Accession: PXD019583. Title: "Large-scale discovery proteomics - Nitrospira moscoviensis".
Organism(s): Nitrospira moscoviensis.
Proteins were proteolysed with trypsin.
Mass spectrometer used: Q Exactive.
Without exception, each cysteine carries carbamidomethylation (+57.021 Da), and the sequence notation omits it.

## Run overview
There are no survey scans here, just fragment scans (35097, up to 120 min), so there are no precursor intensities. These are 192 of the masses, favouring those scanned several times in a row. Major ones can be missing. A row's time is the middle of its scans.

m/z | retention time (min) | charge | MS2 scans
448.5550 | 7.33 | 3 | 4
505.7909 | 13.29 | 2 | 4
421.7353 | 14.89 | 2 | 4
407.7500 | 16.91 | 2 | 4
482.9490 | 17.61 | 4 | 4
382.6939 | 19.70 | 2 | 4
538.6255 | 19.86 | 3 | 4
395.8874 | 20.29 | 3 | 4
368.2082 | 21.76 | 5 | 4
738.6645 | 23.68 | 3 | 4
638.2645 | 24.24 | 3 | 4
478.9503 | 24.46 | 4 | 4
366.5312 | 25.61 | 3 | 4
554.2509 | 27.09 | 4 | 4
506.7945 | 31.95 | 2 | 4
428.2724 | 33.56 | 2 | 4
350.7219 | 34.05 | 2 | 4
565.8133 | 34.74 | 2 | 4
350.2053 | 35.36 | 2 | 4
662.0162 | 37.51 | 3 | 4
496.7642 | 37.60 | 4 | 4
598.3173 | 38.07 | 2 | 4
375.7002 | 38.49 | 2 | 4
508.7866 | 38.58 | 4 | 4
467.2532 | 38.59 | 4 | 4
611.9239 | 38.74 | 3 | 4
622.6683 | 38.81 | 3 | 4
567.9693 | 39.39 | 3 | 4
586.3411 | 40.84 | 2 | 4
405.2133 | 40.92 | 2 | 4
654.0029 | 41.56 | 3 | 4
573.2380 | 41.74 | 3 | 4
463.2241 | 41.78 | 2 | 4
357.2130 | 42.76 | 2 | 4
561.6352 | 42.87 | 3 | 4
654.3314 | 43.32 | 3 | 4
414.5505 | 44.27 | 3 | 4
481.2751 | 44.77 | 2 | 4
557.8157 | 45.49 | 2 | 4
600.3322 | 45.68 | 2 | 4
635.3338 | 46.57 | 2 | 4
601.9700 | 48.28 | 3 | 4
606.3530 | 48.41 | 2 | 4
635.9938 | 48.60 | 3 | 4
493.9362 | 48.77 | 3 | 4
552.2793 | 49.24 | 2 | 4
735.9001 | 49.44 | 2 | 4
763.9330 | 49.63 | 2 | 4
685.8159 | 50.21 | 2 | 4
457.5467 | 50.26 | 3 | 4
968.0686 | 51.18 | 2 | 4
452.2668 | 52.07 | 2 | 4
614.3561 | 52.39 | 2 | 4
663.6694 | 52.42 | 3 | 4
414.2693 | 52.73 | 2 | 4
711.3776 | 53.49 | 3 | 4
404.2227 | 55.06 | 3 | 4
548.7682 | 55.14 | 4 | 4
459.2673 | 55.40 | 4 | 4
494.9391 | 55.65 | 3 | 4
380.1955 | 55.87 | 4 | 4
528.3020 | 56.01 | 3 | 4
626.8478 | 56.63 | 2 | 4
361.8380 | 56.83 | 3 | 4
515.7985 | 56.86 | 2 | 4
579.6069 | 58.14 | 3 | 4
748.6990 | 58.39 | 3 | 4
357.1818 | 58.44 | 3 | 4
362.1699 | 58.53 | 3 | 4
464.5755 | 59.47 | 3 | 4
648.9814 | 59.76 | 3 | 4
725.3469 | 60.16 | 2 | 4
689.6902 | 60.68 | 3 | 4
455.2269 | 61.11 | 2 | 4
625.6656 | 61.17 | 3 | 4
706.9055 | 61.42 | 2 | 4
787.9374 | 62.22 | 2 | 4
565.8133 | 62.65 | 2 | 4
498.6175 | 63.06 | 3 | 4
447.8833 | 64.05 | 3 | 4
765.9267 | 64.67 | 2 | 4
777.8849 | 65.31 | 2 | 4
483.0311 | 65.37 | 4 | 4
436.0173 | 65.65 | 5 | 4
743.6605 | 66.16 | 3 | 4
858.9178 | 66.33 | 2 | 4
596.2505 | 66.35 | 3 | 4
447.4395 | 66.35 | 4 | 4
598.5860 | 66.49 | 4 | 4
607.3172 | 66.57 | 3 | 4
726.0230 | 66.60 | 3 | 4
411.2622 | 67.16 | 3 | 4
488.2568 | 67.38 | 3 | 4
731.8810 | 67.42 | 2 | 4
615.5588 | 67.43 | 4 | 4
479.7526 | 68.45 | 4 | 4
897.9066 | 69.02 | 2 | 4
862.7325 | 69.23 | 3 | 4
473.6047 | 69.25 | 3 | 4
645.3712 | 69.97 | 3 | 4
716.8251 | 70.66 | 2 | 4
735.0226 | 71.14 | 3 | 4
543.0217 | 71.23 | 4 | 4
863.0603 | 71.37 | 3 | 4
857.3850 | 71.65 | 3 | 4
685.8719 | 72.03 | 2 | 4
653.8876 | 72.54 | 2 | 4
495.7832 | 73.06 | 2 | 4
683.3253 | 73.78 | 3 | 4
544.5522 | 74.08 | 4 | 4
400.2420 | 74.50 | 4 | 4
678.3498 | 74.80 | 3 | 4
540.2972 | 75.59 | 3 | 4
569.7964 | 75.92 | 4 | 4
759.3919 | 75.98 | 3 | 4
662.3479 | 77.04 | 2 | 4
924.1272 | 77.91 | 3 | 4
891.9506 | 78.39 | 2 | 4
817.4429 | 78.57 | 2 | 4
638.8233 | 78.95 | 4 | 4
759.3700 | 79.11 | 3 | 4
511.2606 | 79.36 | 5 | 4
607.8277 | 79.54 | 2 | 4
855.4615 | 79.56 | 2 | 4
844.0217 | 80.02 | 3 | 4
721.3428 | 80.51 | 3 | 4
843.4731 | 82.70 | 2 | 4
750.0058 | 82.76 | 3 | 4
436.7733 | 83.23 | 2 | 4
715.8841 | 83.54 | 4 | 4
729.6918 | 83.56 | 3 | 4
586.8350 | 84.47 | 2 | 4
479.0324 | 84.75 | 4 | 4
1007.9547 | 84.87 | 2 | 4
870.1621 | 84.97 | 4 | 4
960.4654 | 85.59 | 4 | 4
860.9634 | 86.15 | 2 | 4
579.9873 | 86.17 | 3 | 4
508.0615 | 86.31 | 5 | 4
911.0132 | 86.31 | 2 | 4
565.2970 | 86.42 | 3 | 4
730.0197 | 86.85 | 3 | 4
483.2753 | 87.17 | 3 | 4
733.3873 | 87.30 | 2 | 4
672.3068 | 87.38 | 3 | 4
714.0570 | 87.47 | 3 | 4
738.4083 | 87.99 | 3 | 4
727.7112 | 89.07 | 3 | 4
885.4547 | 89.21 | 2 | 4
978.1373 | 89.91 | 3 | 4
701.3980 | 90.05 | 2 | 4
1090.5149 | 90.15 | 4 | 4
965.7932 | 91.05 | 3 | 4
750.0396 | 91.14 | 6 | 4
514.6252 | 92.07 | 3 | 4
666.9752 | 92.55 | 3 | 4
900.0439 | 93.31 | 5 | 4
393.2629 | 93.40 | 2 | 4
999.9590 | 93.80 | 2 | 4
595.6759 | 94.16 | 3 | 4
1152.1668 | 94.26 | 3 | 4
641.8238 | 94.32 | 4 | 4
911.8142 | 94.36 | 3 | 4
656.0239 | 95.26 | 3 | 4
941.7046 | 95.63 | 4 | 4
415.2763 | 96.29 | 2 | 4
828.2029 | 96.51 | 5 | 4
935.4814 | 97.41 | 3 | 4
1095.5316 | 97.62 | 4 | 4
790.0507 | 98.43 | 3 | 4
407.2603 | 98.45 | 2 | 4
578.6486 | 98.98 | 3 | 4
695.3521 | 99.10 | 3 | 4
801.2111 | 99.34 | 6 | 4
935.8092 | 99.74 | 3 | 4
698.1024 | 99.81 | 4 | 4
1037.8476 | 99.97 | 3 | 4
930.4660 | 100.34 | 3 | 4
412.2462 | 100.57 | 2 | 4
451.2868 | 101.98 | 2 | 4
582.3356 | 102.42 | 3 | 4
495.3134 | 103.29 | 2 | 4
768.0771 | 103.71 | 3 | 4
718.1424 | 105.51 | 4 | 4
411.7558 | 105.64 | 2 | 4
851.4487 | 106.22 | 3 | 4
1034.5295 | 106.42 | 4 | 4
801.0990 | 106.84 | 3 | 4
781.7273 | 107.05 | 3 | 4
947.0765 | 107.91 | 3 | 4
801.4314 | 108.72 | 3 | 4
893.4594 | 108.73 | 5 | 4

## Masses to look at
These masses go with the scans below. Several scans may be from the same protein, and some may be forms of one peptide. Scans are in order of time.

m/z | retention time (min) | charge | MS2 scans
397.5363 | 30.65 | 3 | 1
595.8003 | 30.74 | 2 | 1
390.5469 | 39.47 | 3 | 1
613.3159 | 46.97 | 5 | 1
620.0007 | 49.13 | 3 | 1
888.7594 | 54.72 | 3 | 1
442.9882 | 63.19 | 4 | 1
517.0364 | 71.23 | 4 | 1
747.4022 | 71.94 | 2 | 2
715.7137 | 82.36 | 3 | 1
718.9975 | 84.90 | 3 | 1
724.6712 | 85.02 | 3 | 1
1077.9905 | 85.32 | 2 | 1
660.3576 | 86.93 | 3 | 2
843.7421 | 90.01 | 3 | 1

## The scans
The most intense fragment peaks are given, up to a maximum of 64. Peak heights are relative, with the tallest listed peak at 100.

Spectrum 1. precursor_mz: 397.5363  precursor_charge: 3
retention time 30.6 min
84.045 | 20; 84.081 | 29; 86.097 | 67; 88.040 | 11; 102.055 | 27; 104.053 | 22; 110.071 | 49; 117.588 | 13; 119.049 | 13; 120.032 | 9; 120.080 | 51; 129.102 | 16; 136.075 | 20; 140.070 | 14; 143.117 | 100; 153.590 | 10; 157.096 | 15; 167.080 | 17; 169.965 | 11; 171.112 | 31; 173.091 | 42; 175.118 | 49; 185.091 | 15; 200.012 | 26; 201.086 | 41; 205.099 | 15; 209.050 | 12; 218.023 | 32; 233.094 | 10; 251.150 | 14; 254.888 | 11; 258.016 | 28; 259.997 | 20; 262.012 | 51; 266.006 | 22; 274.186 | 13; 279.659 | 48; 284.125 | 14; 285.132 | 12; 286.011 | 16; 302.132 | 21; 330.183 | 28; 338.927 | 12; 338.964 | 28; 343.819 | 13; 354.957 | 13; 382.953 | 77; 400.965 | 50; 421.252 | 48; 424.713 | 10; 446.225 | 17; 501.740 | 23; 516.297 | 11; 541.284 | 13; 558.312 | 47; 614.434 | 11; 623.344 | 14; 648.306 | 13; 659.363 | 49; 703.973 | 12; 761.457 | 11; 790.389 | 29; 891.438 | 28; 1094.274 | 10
Interpreted peaks:
- y1 +R, 175.118
- y2 +V, 274.186
- y3 +F, 421.252
- y4 +H, 558.312
- y4(2+), 279.659
- y5 +T, 659.363
- y5(2+), 330.183
- y6 +M, 790.389
- y7 +T, 891.438
- y7(2+), 446.225
- b2 +VA, 171.112
- y4-NH3, 541.284
- y8-H2O(2+), 501.740
- a2, 143.117
- int(AET-H2O), 284.125
- int(AET), 302.132
- E-H2O immonium, 84.045
- E immonium, 102.055
- M immonium, 104.053
- H immonium, 110.071
- F immonium, 120.080
Match: VAETMTHFVR
Conf.: 99%

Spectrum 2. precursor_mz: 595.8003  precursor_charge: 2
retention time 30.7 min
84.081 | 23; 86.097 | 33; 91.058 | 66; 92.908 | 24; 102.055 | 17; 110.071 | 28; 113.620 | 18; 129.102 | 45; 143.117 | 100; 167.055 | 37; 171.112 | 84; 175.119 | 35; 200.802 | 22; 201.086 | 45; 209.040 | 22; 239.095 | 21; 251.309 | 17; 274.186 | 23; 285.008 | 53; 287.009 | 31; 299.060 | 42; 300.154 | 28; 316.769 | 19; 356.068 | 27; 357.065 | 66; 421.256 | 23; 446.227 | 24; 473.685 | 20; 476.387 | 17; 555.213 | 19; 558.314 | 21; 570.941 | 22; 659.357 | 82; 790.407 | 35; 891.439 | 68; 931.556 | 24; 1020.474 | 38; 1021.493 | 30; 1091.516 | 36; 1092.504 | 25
The same neutral mass as scan 1, at another charge and at about the same time. Shared peaks include that scan's y1, y2, y3, y4, y5, y6, y7 and y7(2+).
Interpreted peaks:
- y1 +R, 175.119
- y2 +V, 274.186
- y3 +F, 421.256
- y4 +H, 558.314
- y5 +T, 659.357
- y6 +M, 790.407
- y7 +T, 891.439
- y7(2+), 446.227
- y8 +E, 1020.474
- y9 +A, 1091.516
- b2 +VA, 171.112
- b3 +E, 300.154
- a2, 143.117
- int(AE), 201.086
- E immonium, 102.055
- H immonium, 110.071
Match: VAETMTHFVR
Conf.: 99%

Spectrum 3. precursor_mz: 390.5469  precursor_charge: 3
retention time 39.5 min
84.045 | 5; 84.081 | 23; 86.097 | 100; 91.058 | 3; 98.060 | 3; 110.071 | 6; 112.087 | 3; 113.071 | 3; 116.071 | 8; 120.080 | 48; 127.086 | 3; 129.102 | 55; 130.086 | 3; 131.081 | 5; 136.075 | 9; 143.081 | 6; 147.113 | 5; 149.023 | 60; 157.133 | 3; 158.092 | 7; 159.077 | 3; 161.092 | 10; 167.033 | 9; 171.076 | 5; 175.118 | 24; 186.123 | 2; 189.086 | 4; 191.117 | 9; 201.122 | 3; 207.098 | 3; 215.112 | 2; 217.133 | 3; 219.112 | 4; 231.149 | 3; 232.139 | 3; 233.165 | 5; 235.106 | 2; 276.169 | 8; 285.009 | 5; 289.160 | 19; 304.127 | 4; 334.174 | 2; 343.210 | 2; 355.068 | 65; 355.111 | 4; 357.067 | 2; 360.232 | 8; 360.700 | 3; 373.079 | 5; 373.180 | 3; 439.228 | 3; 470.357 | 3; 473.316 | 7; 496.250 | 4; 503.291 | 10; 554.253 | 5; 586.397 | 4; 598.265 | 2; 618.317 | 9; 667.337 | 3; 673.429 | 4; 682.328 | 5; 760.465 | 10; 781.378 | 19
Interpreted peaks:
- y1 +R, 175.118
- y2 +G, 232.139
- y3 +G, 289.160
- y5 +IT, 503.291
- y6 +D, 618.317
- y7 +Y, 781.378
- b5, 667.337
- b5(2+), 334.174
- y1-NH3, 158.092
- y2-NH3, 215.112
- y4-NH3, 373.180
- b3-H2O(2+), 186.123
- a2, 233.165
- int(FKY), 439.228
- K-NH3 immonium, 84.081
- L/I immonium, 86.097
- R-NH3 immonium, 112.087
- F immonium, 120.080
- Y immonium, 136.075
Match: IFKYDITGGR
Conf.: 99%
Probably mixed in: TSAFSSLIGKR, 3+, precursor 389.55. Ions: b2 189.086, y3 360.232, y4 473.316, y5 586.397, y6 673.429, y7 760.465

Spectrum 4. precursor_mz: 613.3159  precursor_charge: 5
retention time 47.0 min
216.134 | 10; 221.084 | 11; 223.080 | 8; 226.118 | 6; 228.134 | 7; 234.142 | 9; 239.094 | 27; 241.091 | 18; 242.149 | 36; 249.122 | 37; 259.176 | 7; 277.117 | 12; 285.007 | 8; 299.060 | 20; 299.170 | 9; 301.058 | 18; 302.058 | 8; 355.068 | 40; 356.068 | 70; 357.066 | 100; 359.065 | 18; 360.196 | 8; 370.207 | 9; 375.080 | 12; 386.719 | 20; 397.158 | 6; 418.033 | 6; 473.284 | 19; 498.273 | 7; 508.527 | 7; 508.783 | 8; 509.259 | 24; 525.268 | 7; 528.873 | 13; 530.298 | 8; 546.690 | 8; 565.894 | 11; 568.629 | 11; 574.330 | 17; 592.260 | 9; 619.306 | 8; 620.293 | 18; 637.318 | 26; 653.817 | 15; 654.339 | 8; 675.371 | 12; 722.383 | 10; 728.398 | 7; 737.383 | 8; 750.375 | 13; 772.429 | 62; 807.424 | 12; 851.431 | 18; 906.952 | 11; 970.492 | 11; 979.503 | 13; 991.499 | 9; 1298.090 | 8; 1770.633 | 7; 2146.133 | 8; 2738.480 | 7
Interpreted peaks:
- y2 +SK, 234.142
- y5 +SST, 509.259
- y6 +Q, 637.318
- y8 +AV, 807.424
- y10 +PS, 991.499
- b3 +AGI, 242.149
- b4 +Q, 370.207
- y2-H2O, 216.134
- y6-H2O, 619.306
- y6-NH3, 620.293
- b9-H2O, 851.431
Match: AGIQPGMLTLHPQGIHHGPQPSAVQSSTSK selected as M+1
Conf.: 60%

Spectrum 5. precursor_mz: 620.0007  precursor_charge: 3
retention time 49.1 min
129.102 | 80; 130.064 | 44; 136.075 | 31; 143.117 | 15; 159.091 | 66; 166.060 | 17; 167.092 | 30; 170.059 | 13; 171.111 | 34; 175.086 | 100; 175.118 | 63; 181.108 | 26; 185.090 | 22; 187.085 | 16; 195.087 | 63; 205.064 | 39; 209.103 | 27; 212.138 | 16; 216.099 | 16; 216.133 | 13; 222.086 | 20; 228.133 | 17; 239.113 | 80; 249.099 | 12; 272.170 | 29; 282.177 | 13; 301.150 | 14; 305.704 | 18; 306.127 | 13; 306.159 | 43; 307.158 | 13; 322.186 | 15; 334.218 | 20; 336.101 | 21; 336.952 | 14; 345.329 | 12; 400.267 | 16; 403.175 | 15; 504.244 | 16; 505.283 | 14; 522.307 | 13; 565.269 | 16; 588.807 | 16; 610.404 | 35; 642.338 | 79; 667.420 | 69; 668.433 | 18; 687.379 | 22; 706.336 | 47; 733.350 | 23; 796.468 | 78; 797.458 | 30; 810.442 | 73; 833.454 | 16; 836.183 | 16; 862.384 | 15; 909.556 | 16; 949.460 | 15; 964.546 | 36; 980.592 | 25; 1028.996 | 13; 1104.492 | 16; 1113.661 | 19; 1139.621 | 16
Interpreted peaks:
- y1 +R, 175.118
- y2 +P, 272.170
- y3 +K, 400.267
- y5 +PL, 610.404
- y5(2+), 305.704
- y6 +G, 667.420
- y6(2+), 334.218
- y7 +E, 796.468
- y8 +I, 909.556
- y9 +A, 980.592
- y15(2+), 810.442
- b2 +TH, 239.113
- b9, 949.460
- b16-H2O(2+), 833.454
- W immonium, 159.091
Match: THPPTGWTAIEGPLKPR
Conf.: 99%

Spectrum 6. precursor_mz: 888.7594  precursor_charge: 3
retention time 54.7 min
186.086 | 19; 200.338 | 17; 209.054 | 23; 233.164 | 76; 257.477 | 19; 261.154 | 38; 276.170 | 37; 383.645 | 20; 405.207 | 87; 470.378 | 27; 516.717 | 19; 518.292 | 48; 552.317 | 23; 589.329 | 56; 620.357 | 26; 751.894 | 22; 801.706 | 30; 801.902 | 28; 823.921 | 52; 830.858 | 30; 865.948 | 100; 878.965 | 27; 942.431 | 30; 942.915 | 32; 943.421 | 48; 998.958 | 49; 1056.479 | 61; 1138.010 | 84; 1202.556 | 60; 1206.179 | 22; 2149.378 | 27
Interpreted peaks:
- y3 +GGK, 261.154
- y5 +GS, 405.207
- y6 +I, 518.292
- y7 +A, 589.329
- y18(2+), 942.431
- y19(2+) +I, 998.958
- y20(2+) +D, 1056.479
- y21(2+) +Y, 1138.010
- y22(3+) +K, 801.706
- b4, 552.317
- a2, 233.164
- int(FK), 276.170
Match: IFKYDITGGRYEESDYHAIGSGGK selected as M+1
Conf.: 90%

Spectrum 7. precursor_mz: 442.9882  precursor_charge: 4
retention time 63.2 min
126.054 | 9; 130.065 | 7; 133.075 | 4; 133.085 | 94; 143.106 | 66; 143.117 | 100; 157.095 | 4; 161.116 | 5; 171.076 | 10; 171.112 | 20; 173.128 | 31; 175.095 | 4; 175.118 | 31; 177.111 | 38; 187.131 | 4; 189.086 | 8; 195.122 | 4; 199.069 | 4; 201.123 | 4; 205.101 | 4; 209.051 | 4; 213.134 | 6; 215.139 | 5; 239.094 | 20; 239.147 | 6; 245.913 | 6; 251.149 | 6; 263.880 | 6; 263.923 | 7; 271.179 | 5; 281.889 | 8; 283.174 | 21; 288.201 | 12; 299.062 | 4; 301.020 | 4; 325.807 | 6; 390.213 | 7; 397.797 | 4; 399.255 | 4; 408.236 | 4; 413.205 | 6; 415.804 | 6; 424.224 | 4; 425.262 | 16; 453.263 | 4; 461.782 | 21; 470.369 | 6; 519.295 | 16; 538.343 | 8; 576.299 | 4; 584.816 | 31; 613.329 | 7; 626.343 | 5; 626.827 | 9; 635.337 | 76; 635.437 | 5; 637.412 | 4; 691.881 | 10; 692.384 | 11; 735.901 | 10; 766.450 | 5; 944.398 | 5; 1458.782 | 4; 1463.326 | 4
Interpreted peaks:
- y1 +R, 175.118
- y2 +L, 288.201
- y3 +H, 425.262
- y3(2+), 213.134
- y4 +L, 538.343
- y5 +V, 637.412
- y6 +E, 766.450
- y7(2+) +R, 461.782
- y8(2+) +D, 519.295
- y9(2+) +M, 584.816
- y9(3+), 390.213
- y10(2+) +T, 635.337
- y11(2+) +L, 691.881
- b2 +GL, 171.112
- y2-NH3, 271.179
- y3-NH3, 408.236
- y7-NH3(2+), 453.263
- y9-NH3(2+), 576.299
- y10-NH3(2+), 626.827
- a2, 143.117
- int(SL-CO), 173.128
- int(SL), 201.123
- int(LT), 215.139
- int(LH), 251.149
- y11(2+) M+1, 692.384
Match: GLESLTMDREVLHLR
Conf.: 99%

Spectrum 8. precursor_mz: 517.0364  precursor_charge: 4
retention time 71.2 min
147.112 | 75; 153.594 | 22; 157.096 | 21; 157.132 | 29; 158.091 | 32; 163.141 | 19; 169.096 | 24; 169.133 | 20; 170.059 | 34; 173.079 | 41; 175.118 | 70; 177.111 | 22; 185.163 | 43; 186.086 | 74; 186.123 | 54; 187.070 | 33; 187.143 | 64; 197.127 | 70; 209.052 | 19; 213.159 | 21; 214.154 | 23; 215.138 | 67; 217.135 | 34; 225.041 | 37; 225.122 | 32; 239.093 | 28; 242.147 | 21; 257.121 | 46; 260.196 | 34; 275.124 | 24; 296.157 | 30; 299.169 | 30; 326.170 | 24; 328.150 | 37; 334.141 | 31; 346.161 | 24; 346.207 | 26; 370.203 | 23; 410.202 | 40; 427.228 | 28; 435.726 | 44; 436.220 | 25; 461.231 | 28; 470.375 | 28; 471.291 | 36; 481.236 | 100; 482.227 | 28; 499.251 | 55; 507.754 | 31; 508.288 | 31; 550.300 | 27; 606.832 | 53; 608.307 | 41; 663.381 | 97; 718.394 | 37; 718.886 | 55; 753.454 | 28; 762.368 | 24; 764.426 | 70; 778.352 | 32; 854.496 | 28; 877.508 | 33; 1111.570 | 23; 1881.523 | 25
Interpreted peaks:
- y1 +K, 147.112
- y2 +I, 260.196
- y6, 753.454
- y7 +T, 854.496
- y10(2+) +TEQ, 606.832
- y11(2+) +I, 663.381
- b5, 499.251
- y4-H2O, 508.288
- y12-H2O(2+), 718.394
- y12-NH3(2+), 718.886
- b2-H2O, 225.122
- b3-H2O, 296.157
- b4-H2O, 410.202
- b5-H2O, 481.236
- b5-NH3, 482.227
- a2, 215.138
- int(ANA), 257.121
- int(IAN), 299.169
- int(NALQ), 427.228
Match: EIANALQITEQTVKEHIK
Conf.: 90%

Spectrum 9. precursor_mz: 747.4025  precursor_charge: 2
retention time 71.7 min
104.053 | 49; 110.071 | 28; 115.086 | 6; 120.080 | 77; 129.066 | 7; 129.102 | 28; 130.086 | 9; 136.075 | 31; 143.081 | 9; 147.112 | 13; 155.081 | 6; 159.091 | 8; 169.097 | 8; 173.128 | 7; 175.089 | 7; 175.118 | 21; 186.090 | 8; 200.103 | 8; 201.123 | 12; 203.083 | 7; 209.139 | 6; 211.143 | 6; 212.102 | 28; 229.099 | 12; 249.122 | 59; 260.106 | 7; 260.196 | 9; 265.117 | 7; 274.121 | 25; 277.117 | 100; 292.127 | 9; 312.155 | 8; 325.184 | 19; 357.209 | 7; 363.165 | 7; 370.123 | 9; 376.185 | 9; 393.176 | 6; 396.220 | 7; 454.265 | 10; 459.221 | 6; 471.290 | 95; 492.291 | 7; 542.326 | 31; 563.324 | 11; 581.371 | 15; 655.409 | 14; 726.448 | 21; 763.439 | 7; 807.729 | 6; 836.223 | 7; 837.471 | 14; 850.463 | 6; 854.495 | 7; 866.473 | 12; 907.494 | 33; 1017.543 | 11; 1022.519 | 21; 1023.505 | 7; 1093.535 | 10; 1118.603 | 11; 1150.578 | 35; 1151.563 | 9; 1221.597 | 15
Interpreted peaks:
- y1 +K, 147.112
- y2 +L, 260.196
- y4 +PN, 471.290
- y5 +A, 542.326
- y6 +L, 655.409
- y7 +A, 726.448
- b2 +FE, 277.117
- b3 +V, 376.185
- b9, 1023.505
- y1-H2O, 129.102
- y1-NH3, 130.086
- y3-NH3, 357.209
- y4-NH3, 454.265
- y8-NH3, 837.471
- b4-H2O, 459.221
- a2, 249.122
- int(AP), 169.097
- int(VT-CO), 173.128
- int(QA), 200.103
- int(VT), 201.123
- int(PN), 212.102
- int(TY), 265.117
- int(YQ), 292.127
- int(PNL), 325.184
- int(YQA), 363.165
- int(TYQ), 393.176
- int(LAPN), 396.220
- F immonium, 120.080
- Y immonium, 136.075
Match: FEVTYQALAPNLK
Conf.: 99%
Probably mixed in: AAMAGADGSSLAGFLR, 2+, precursor 747.87. Ions: b2 143.081, y1 175.118, b3 274.121, y4 492.291, y5 563.324, y7 763.439, y9 907.494, y10 1022.519, y12 1150.578

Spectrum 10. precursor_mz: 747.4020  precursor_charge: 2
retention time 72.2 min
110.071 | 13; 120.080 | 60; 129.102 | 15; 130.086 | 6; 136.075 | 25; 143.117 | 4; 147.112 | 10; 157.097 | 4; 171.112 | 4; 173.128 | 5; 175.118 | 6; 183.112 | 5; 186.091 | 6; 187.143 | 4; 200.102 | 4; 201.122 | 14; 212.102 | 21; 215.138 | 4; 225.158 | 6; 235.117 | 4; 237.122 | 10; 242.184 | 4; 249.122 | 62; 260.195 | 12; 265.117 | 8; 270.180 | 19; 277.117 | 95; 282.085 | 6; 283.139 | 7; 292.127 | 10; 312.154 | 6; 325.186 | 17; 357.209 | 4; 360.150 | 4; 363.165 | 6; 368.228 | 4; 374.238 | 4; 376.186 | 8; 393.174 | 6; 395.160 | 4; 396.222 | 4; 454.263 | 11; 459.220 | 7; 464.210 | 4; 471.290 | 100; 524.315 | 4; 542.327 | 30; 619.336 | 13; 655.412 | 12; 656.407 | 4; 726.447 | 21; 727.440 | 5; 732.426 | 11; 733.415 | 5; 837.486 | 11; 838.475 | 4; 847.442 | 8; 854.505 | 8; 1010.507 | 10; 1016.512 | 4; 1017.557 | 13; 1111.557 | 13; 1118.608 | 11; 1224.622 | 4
The same precursor as scan 9 and at about the same time. Recurring here: scan 9's b2, b3, y1, y2, y4, y5, y6 and y7.
Interpreted peaks:
- y1 +K, 147.112
- y2 +L, 260.195
- y3 +N, 374.238
- y4 +P, 471.290
- y5 +A, 542.327
- y6 +L, 655.412
- y7 +A, 726.447
- y8 +Q, 854.505
- y10 +TY, 1118.608
- b2 +FE, 277.117
- b3 +V, 376.186
- y1-H2O, 129.102
- y1-NH3, 130.086
- y2-H2O, 242.184
- y3-NH3, 357.209
- y4-NH3, 454.263
- y8-NH3, 837.486
- b4-H2O, 459.220
- a2, 249.122
- int(VT-CO), 173.128
- int(VT-H2O), 183.112
- int(QA), 200.102
- int(VT), 201.122
- int(PN), 212.102
- int(TY-CO), 237.122
- int(TY), 265.117
- int(APN), 283.139
- int(YQ), 292.127
- int(PNL), 325.186
- int(YQA), 363.165
- int(TYQ), 393.174
- int(LAPN), 396.222
- int(TYQA), 464.210
- F immonium, 120.080
- Y immonium, 136.075
Match: FEVTYQALAPNLK
Conf.: 99%

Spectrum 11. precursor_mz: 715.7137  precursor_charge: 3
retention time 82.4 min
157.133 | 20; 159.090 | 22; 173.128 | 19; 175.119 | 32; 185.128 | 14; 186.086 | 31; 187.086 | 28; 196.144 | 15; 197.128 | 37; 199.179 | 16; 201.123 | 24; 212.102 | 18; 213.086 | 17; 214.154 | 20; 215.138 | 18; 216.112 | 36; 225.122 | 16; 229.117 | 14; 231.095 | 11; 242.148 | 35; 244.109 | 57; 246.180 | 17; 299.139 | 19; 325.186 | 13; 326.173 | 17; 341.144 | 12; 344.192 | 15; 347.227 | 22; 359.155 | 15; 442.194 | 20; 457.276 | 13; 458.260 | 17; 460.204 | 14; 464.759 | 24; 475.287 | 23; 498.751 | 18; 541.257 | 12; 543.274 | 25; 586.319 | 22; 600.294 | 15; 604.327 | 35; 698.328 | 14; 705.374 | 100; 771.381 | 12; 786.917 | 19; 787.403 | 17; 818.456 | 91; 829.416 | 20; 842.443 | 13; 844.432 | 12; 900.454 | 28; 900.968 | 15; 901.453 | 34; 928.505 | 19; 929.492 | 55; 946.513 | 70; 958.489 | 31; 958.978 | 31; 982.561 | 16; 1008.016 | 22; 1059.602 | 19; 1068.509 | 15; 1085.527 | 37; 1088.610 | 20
Interpreted peaks:
- y2 +VK, 246.180
- y3 +T, 347.227
- y4 +Q, 475.287
- y5 +E, 604.327
- y6 +T, 705.374
- y7 +I, 818.456
- y8 +Q, 946.513
- y9 +L, 1059.602
- b2 +GW, 244.109
- b7, 829.416
- b8 +A, 900.454
- b10 +NA, 1085.527
- b10(2+), 543.274
- y4-H2O, 457.276
- y4-NH3, 458.260
- y5-H2O, 586.319
- y6-H2O(2+), 344.192
- y8-H2O, 928.505
- y8-NH3, 929.492
- y8-H2O(2+), 464.759
- b6-H2O, 698.328
- b9-H2O(2+), 498.751
- b10-NH3, 1068.509
- a2, 216.112
- int(IA-CO), 157.133
- int(TV-CO), 173.128
- int(IA), 185.128
- int(AN), 186.086
- int(IT-H2O), 197.128
- int(TV), 201.123
- int(TE-H2O), 213.086
- int(LQ-CO), 214.154
- int(IT), 215.138
- int(TE), 231.095
- int(LQ), 242.148
- int(TEQ-H2O), 341.144
- int(TEQ), 359.155
- int(TEQT), 460.204
- W immonium, 159.090
- b8 M+1, 901.453
Match: GWTNKEIANALQITEQTVK selected as M+1
Conf.: 99%

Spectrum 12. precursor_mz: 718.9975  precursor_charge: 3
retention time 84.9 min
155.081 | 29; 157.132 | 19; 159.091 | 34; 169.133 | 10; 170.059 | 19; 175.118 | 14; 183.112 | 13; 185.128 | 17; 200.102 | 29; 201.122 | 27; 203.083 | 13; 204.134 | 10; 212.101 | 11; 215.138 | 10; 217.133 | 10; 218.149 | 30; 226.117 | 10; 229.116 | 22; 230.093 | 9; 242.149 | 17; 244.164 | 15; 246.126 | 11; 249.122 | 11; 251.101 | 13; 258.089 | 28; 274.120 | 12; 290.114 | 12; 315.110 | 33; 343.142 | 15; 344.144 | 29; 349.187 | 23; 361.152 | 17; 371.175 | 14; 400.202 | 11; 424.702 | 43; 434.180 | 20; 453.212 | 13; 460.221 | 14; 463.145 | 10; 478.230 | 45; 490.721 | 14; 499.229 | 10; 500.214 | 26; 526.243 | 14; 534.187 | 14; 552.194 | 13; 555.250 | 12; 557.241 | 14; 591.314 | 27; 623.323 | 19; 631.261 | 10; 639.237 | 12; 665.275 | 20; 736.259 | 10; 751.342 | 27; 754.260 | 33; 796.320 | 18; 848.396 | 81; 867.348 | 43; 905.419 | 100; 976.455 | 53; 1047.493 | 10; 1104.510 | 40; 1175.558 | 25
Interpreted peaks:
- y2 +AK, 218.149
- y3 +M, 349.187
- y4 +E, 478.230
- y5 +I, 591.314
- y6 +C, 751.342
- y7 +P, 848.396
- y7(2+), 424.702
- y8 +G, 905.419
- y8(2+), 453.212
- y9 +A, 976.455
- y10 +A, 1047.493
- y11 +G, 1104.510
- y12 +A, 1175.558
- b2 +ID, 229.116
- b3 +D, 344.144
- b6 +YSA, 665.275
- b7 +M, 796.320
- b8 +A, 867.348
- y4-H2O, 460.221
- a2, 201.122
- int(GP), 155.081
- int(AI-CO), 157.132
- int(AI), 185.128
- int(AGA), 200.102
- int(AM), 203.083
- int(AGP), 226.117
- int(PC-CO), 230.093
- int(IAG), 242.149
- int(CI-CO), 246.126
- int(YS), 251.101
- int(PC), 258.089
- int(CI), 274.120
- int(SAM), 290.114
- int(GPC), 315.110
- int(SAMA), 361.152
- int(PCI), 371.175
- int(PCIE), 500.214
Match: IDDYSAMAIAGAAGPCIEMAK
Conf.: 99%

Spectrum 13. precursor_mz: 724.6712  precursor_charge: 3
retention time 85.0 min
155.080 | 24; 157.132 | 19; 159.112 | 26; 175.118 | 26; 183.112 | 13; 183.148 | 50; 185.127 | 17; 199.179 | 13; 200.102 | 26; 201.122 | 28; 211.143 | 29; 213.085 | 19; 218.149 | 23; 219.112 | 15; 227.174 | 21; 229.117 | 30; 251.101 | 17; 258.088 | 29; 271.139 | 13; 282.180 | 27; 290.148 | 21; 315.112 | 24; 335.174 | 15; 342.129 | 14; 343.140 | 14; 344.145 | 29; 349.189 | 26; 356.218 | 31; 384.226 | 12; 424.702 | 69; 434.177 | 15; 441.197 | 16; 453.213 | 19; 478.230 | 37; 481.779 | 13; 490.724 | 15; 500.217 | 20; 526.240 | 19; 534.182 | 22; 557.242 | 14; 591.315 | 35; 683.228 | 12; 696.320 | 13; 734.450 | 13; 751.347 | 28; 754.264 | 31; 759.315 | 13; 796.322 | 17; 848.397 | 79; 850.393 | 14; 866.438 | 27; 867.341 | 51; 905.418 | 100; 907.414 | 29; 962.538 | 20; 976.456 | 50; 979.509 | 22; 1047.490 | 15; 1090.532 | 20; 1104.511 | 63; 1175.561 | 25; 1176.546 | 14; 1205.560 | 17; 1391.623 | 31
Interpreted peaks:
- y2 +AK, 218.149
- y3 +M, 349.189
- y4 +E, 478.230
- y5 +I, 591.315
- y6 +C, 751.347
- y7 +P, 848.397
- y7(2+), 424.702
- y8 +G, 905.418
- y8(2+), 453.213
- y9 +A, 976.456
- y10 +A, 1047.490
- y11 +G, 1104.511
- b2 +ID, 229.117
- b3 +D, 344.145
- a2, 201.122
- int(AGA), 200.102
- int(AGAA), 271.139
- int(GPC), 315.112
- int(PCIE), 500.217
Match: IDDYSAM(ox)AIAGAAGPCIEMAK selected as M+1
Conf.: 90%

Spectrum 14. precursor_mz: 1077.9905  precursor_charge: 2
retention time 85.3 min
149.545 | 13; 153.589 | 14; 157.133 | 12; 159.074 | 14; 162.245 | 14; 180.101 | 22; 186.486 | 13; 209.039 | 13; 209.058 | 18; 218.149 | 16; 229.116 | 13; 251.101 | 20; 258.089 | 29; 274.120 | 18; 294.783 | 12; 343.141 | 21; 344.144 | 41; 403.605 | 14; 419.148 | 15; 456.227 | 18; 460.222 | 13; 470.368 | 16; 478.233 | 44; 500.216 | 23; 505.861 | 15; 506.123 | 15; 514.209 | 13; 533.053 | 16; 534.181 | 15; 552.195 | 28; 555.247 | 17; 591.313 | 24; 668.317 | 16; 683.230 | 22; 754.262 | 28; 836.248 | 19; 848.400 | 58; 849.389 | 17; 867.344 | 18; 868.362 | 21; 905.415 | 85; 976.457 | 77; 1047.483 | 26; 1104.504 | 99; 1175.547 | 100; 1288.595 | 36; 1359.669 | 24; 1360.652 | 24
The same neutral mass as scan 12, at another charge and at about the same time. Shared peaks include that scan's y4, y5, y7, y8, y9, y10, y11 and y12.
Interpreted peaks:
- y2 +AK, 218.149
- y4 +EM, 478.233
- y5 +I, 591.313
- y7 +PC, 848.400
- y8 +G, 905.415
- y9 +A, 976.457
- y10 +A, 1047.483
- y11 +G, 1104.504
- y12 +A, 1175.547
- y14 +AI, 1359.669
- b2 +ID, 229.116
- b3 +D, 344.144
- b8, 867.344
- y4-H2O, 460.222
- int(SA), 159.074
- int(YS), 251.101
- int(PC), 258.089
- int(CI), 274.120
- int(PCIE), 500.216
Match: IDDYSAMAIAGAAGPCIEMAK
Conf.: 99%

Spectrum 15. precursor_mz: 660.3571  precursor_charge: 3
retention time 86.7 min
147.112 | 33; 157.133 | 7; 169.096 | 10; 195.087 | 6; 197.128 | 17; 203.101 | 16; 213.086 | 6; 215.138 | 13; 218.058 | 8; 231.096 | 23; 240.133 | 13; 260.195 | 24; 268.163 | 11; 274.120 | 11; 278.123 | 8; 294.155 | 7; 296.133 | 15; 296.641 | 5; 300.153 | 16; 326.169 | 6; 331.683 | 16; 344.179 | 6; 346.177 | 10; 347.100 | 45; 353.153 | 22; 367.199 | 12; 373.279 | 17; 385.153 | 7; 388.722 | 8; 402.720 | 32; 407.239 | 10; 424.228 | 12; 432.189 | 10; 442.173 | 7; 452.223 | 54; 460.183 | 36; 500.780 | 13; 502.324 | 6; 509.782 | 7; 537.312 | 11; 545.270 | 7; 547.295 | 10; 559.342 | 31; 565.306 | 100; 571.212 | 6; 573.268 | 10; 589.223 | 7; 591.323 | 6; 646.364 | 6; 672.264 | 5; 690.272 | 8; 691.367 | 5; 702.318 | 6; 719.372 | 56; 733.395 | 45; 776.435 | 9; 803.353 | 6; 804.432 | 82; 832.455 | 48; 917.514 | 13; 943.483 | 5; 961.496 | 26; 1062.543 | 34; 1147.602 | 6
Interpreted peaks:
- y1 +K, 147.112
- y2 +I, 260.195
- y3 +I, 373.279
- y4 +E, 502.324
- y5 +G, 559.342
- y6 +C, 719.372
- y7 +L, 832.455
- y8 +E, 961.496
- y9 +T, 1062.543
- b3 +SAH, 296.133
- b4 +G, 353.153
- b5 +V, 452.223
- b6 +L, 565.306
- b7(2+) +P, 331.683
- b8 +A, 733.395
- b8(2+), 367.199
- b9 +A, 804.432
- b9(2+), 402.720
- b10 +L, 917.514
- b11(2+) +T, 509.782
- b12 +E, 1147.602
- y8-H2O, 943.483
- b3-H2O, 278.123
- b6-H2O, 547.295
- b11-H2O(2+), 500.780
- a5, 424.228
- a6, 537.312
- a9, 776.435
- int(PA), 169.096
- int(HG), 195.087
- int(LT-H2O), 197.128
- int(TE-CO), 203.101
- int(TE-H2O), 213.086
- int(LT), 215.138
- int(CG), 218.058
- int(TE), 231.096
- int(PAA), 240.133
- int(LC), 274.120
- int(HGV), 294.155
- int(GEI), 300.153
- int(LTE-H2O), 326.169
- int(LTE), 344.179
- int(CGE), 347.100
- int(HGVL), 407.239
- int(ELCG), 460.183
Match: SAHGVLPAALTELCGEIIK
Conf.: 99%

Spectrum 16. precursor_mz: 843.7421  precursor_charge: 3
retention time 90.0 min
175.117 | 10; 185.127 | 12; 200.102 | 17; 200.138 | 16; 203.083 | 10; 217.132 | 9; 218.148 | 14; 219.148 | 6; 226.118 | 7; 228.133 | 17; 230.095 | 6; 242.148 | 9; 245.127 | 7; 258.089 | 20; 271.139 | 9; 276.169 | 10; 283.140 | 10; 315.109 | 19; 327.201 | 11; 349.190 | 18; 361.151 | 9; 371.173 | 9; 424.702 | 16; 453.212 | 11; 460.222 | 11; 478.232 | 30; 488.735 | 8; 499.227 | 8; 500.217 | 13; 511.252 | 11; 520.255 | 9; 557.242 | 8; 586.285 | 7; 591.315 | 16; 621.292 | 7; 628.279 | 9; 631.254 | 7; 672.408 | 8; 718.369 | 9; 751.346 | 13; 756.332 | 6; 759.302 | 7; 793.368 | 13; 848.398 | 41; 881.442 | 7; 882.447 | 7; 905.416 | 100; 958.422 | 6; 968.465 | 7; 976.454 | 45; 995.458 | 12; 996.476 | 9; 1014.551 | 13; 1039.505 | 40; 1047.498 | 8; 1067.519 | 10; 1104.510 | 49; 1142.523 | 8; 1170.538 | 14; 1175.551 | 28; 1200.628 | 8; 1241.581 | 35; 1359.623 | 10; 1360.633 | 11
Relative to scan 12, this peptide measures about 374.23 Da heavier. The peaks in common include scan 12's y7, y7(2+), y8, y8(2+), y9, y10, y11 and y12. Moved by the same mass: that scan's b3 to 718.369 (b6 here), b6 to 1039.505 (b9 here), b7 to 1170.538 (b10 here), b8 to 1241.581 (b11 here).
Interpreted peaks:
- y2 +AK, 218.148
- y3 +M, 349.190
- y4 +E, 478.232
- y5 +I, 591.315
- y6 +C, 751.346
- y7 +P, 848.398
- y7(2+), 424.702
- y8 +G, 905.416
- y8(2+), 453.212
- y9 +A, 976.454
- y9(2+), 488.735
- y10 +A, 1047.498
- y11 +G, 1104.510
- y12 +A, 1175.551
- b6, 718.369
- b7 +Y, 881.442
- b8 +S, 968.465
- b9 +A, 1039.505
- b9(2+), 520.255
- b10 +M, 1170.538
- b11 +A, 1241.581
- b11(2+), 621.292
- y2-H2O, 200.138
- y4-H2O, 460.222
- b9-H2O(2+), 511.252
- a2, 219.148
- int(AI), 185.127
- int(AGA), 200.102
- int(AM), 203.083
- int(AGP), 226.118
- int(PC-CO), 230.095
- int(IAG), 242.148
- int(PC), 258.089
- int(AGAA), 271.139
- int(FK), 276.169
- int(GPC), 315.109
- int(SAMA), 361.151
- int(PCI), 371.173
- int(PCIE), 500.217
- int(PCIEM), 631.254
- b7 M+1, 882.447
Match: VFKIDDYSAMAIAGAAGPCIEMAK
Conf.: 99%

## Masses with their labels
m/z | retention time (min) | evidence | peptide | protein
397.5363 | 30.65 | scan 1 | VAETMTHFVR | Putative dioxygenase (A0A0K2G6F0)
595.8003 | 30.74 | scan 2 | VAETMTHFVR | Putative dioxygenase (A0A0K2G6F0)
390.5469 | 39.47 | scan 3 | IFKYDITGGR | prcB
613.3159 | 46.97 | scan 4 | AGIQPGMLTLHPQGIHHGPQPSAVQSSTSK selected as M+1 (uncertain) | Putative dioxygenase (A0A0K2G6F0), if the peptide is right
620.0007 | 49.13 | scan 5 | THPPTGWTAIEGPLKPR | Putative dioxygenase (A0A0K2G6F0)
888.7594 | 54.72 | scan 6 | IFKYDITGGRYEESDYHAIGSGGK selected as M+1 | prcB
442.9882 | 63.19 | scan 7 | GLESLTMDREVLHLR | argG
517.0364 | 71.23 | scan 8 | EIANALQITEQTVKEHIK | HTH luxR-type domain-containing protein (A0A0K2GFT1)
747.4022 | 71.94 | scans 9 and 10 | FEVTYQALAPNLK | argG
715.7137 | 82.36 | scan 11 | GWTNKEIANALQITEQTVK selected as M+1 | HTH luxR-type domain-containing protein (A0A0K2GFT1)
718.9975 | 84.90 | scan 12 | IDDYSAMAIAGAAGPCIEMAK | prcB
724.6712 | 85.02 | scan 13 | IDDYSAM(ox)AIAGAAGPCIEMAK selected as M+1 | prcB
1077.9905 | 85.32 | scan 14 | IDDYSAMAIAGAAGPCIEMAK | prcB
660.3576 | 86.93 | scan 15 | SAHGVLPAALTELCGEIIK | HTH luxR-type domain-containing protein (A0A0K2GFT1)
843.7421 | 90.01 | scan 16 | VFKIDDYSAMAIAGAAGPCIEMAK | prcB

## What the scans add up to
- Scans 1, 2 and 5: 2 peptides of Putative dioxygenase (NITMOv2_0063, A0A0K2G6F0). These scans cover residues 41-57 and 92-101 of its 369 residues. Scan 4 may belong here too.
- Scans 3, 6, 12, 13, 14 and 16: 4 peptides of Proteasome subunit beta (prcB, A0A0K2GG69). These scans cover residues 88-111 and 170-193 of its 275 residues.
- Scans 7, 9 and 10: 2 peptides of Argininosuccinate synthase (argG, A0A0K2G8A9). These scans cover residues 131-143 and 290-304 of its 404 residues.
- Scans 8, 11 and 15: 3 peptides of HTH luxR-type domain-containing protein (NITMOv2_3419, A0A0K2GFT1). These scans cover residues 58-76 and 159-181 of its 202 residues.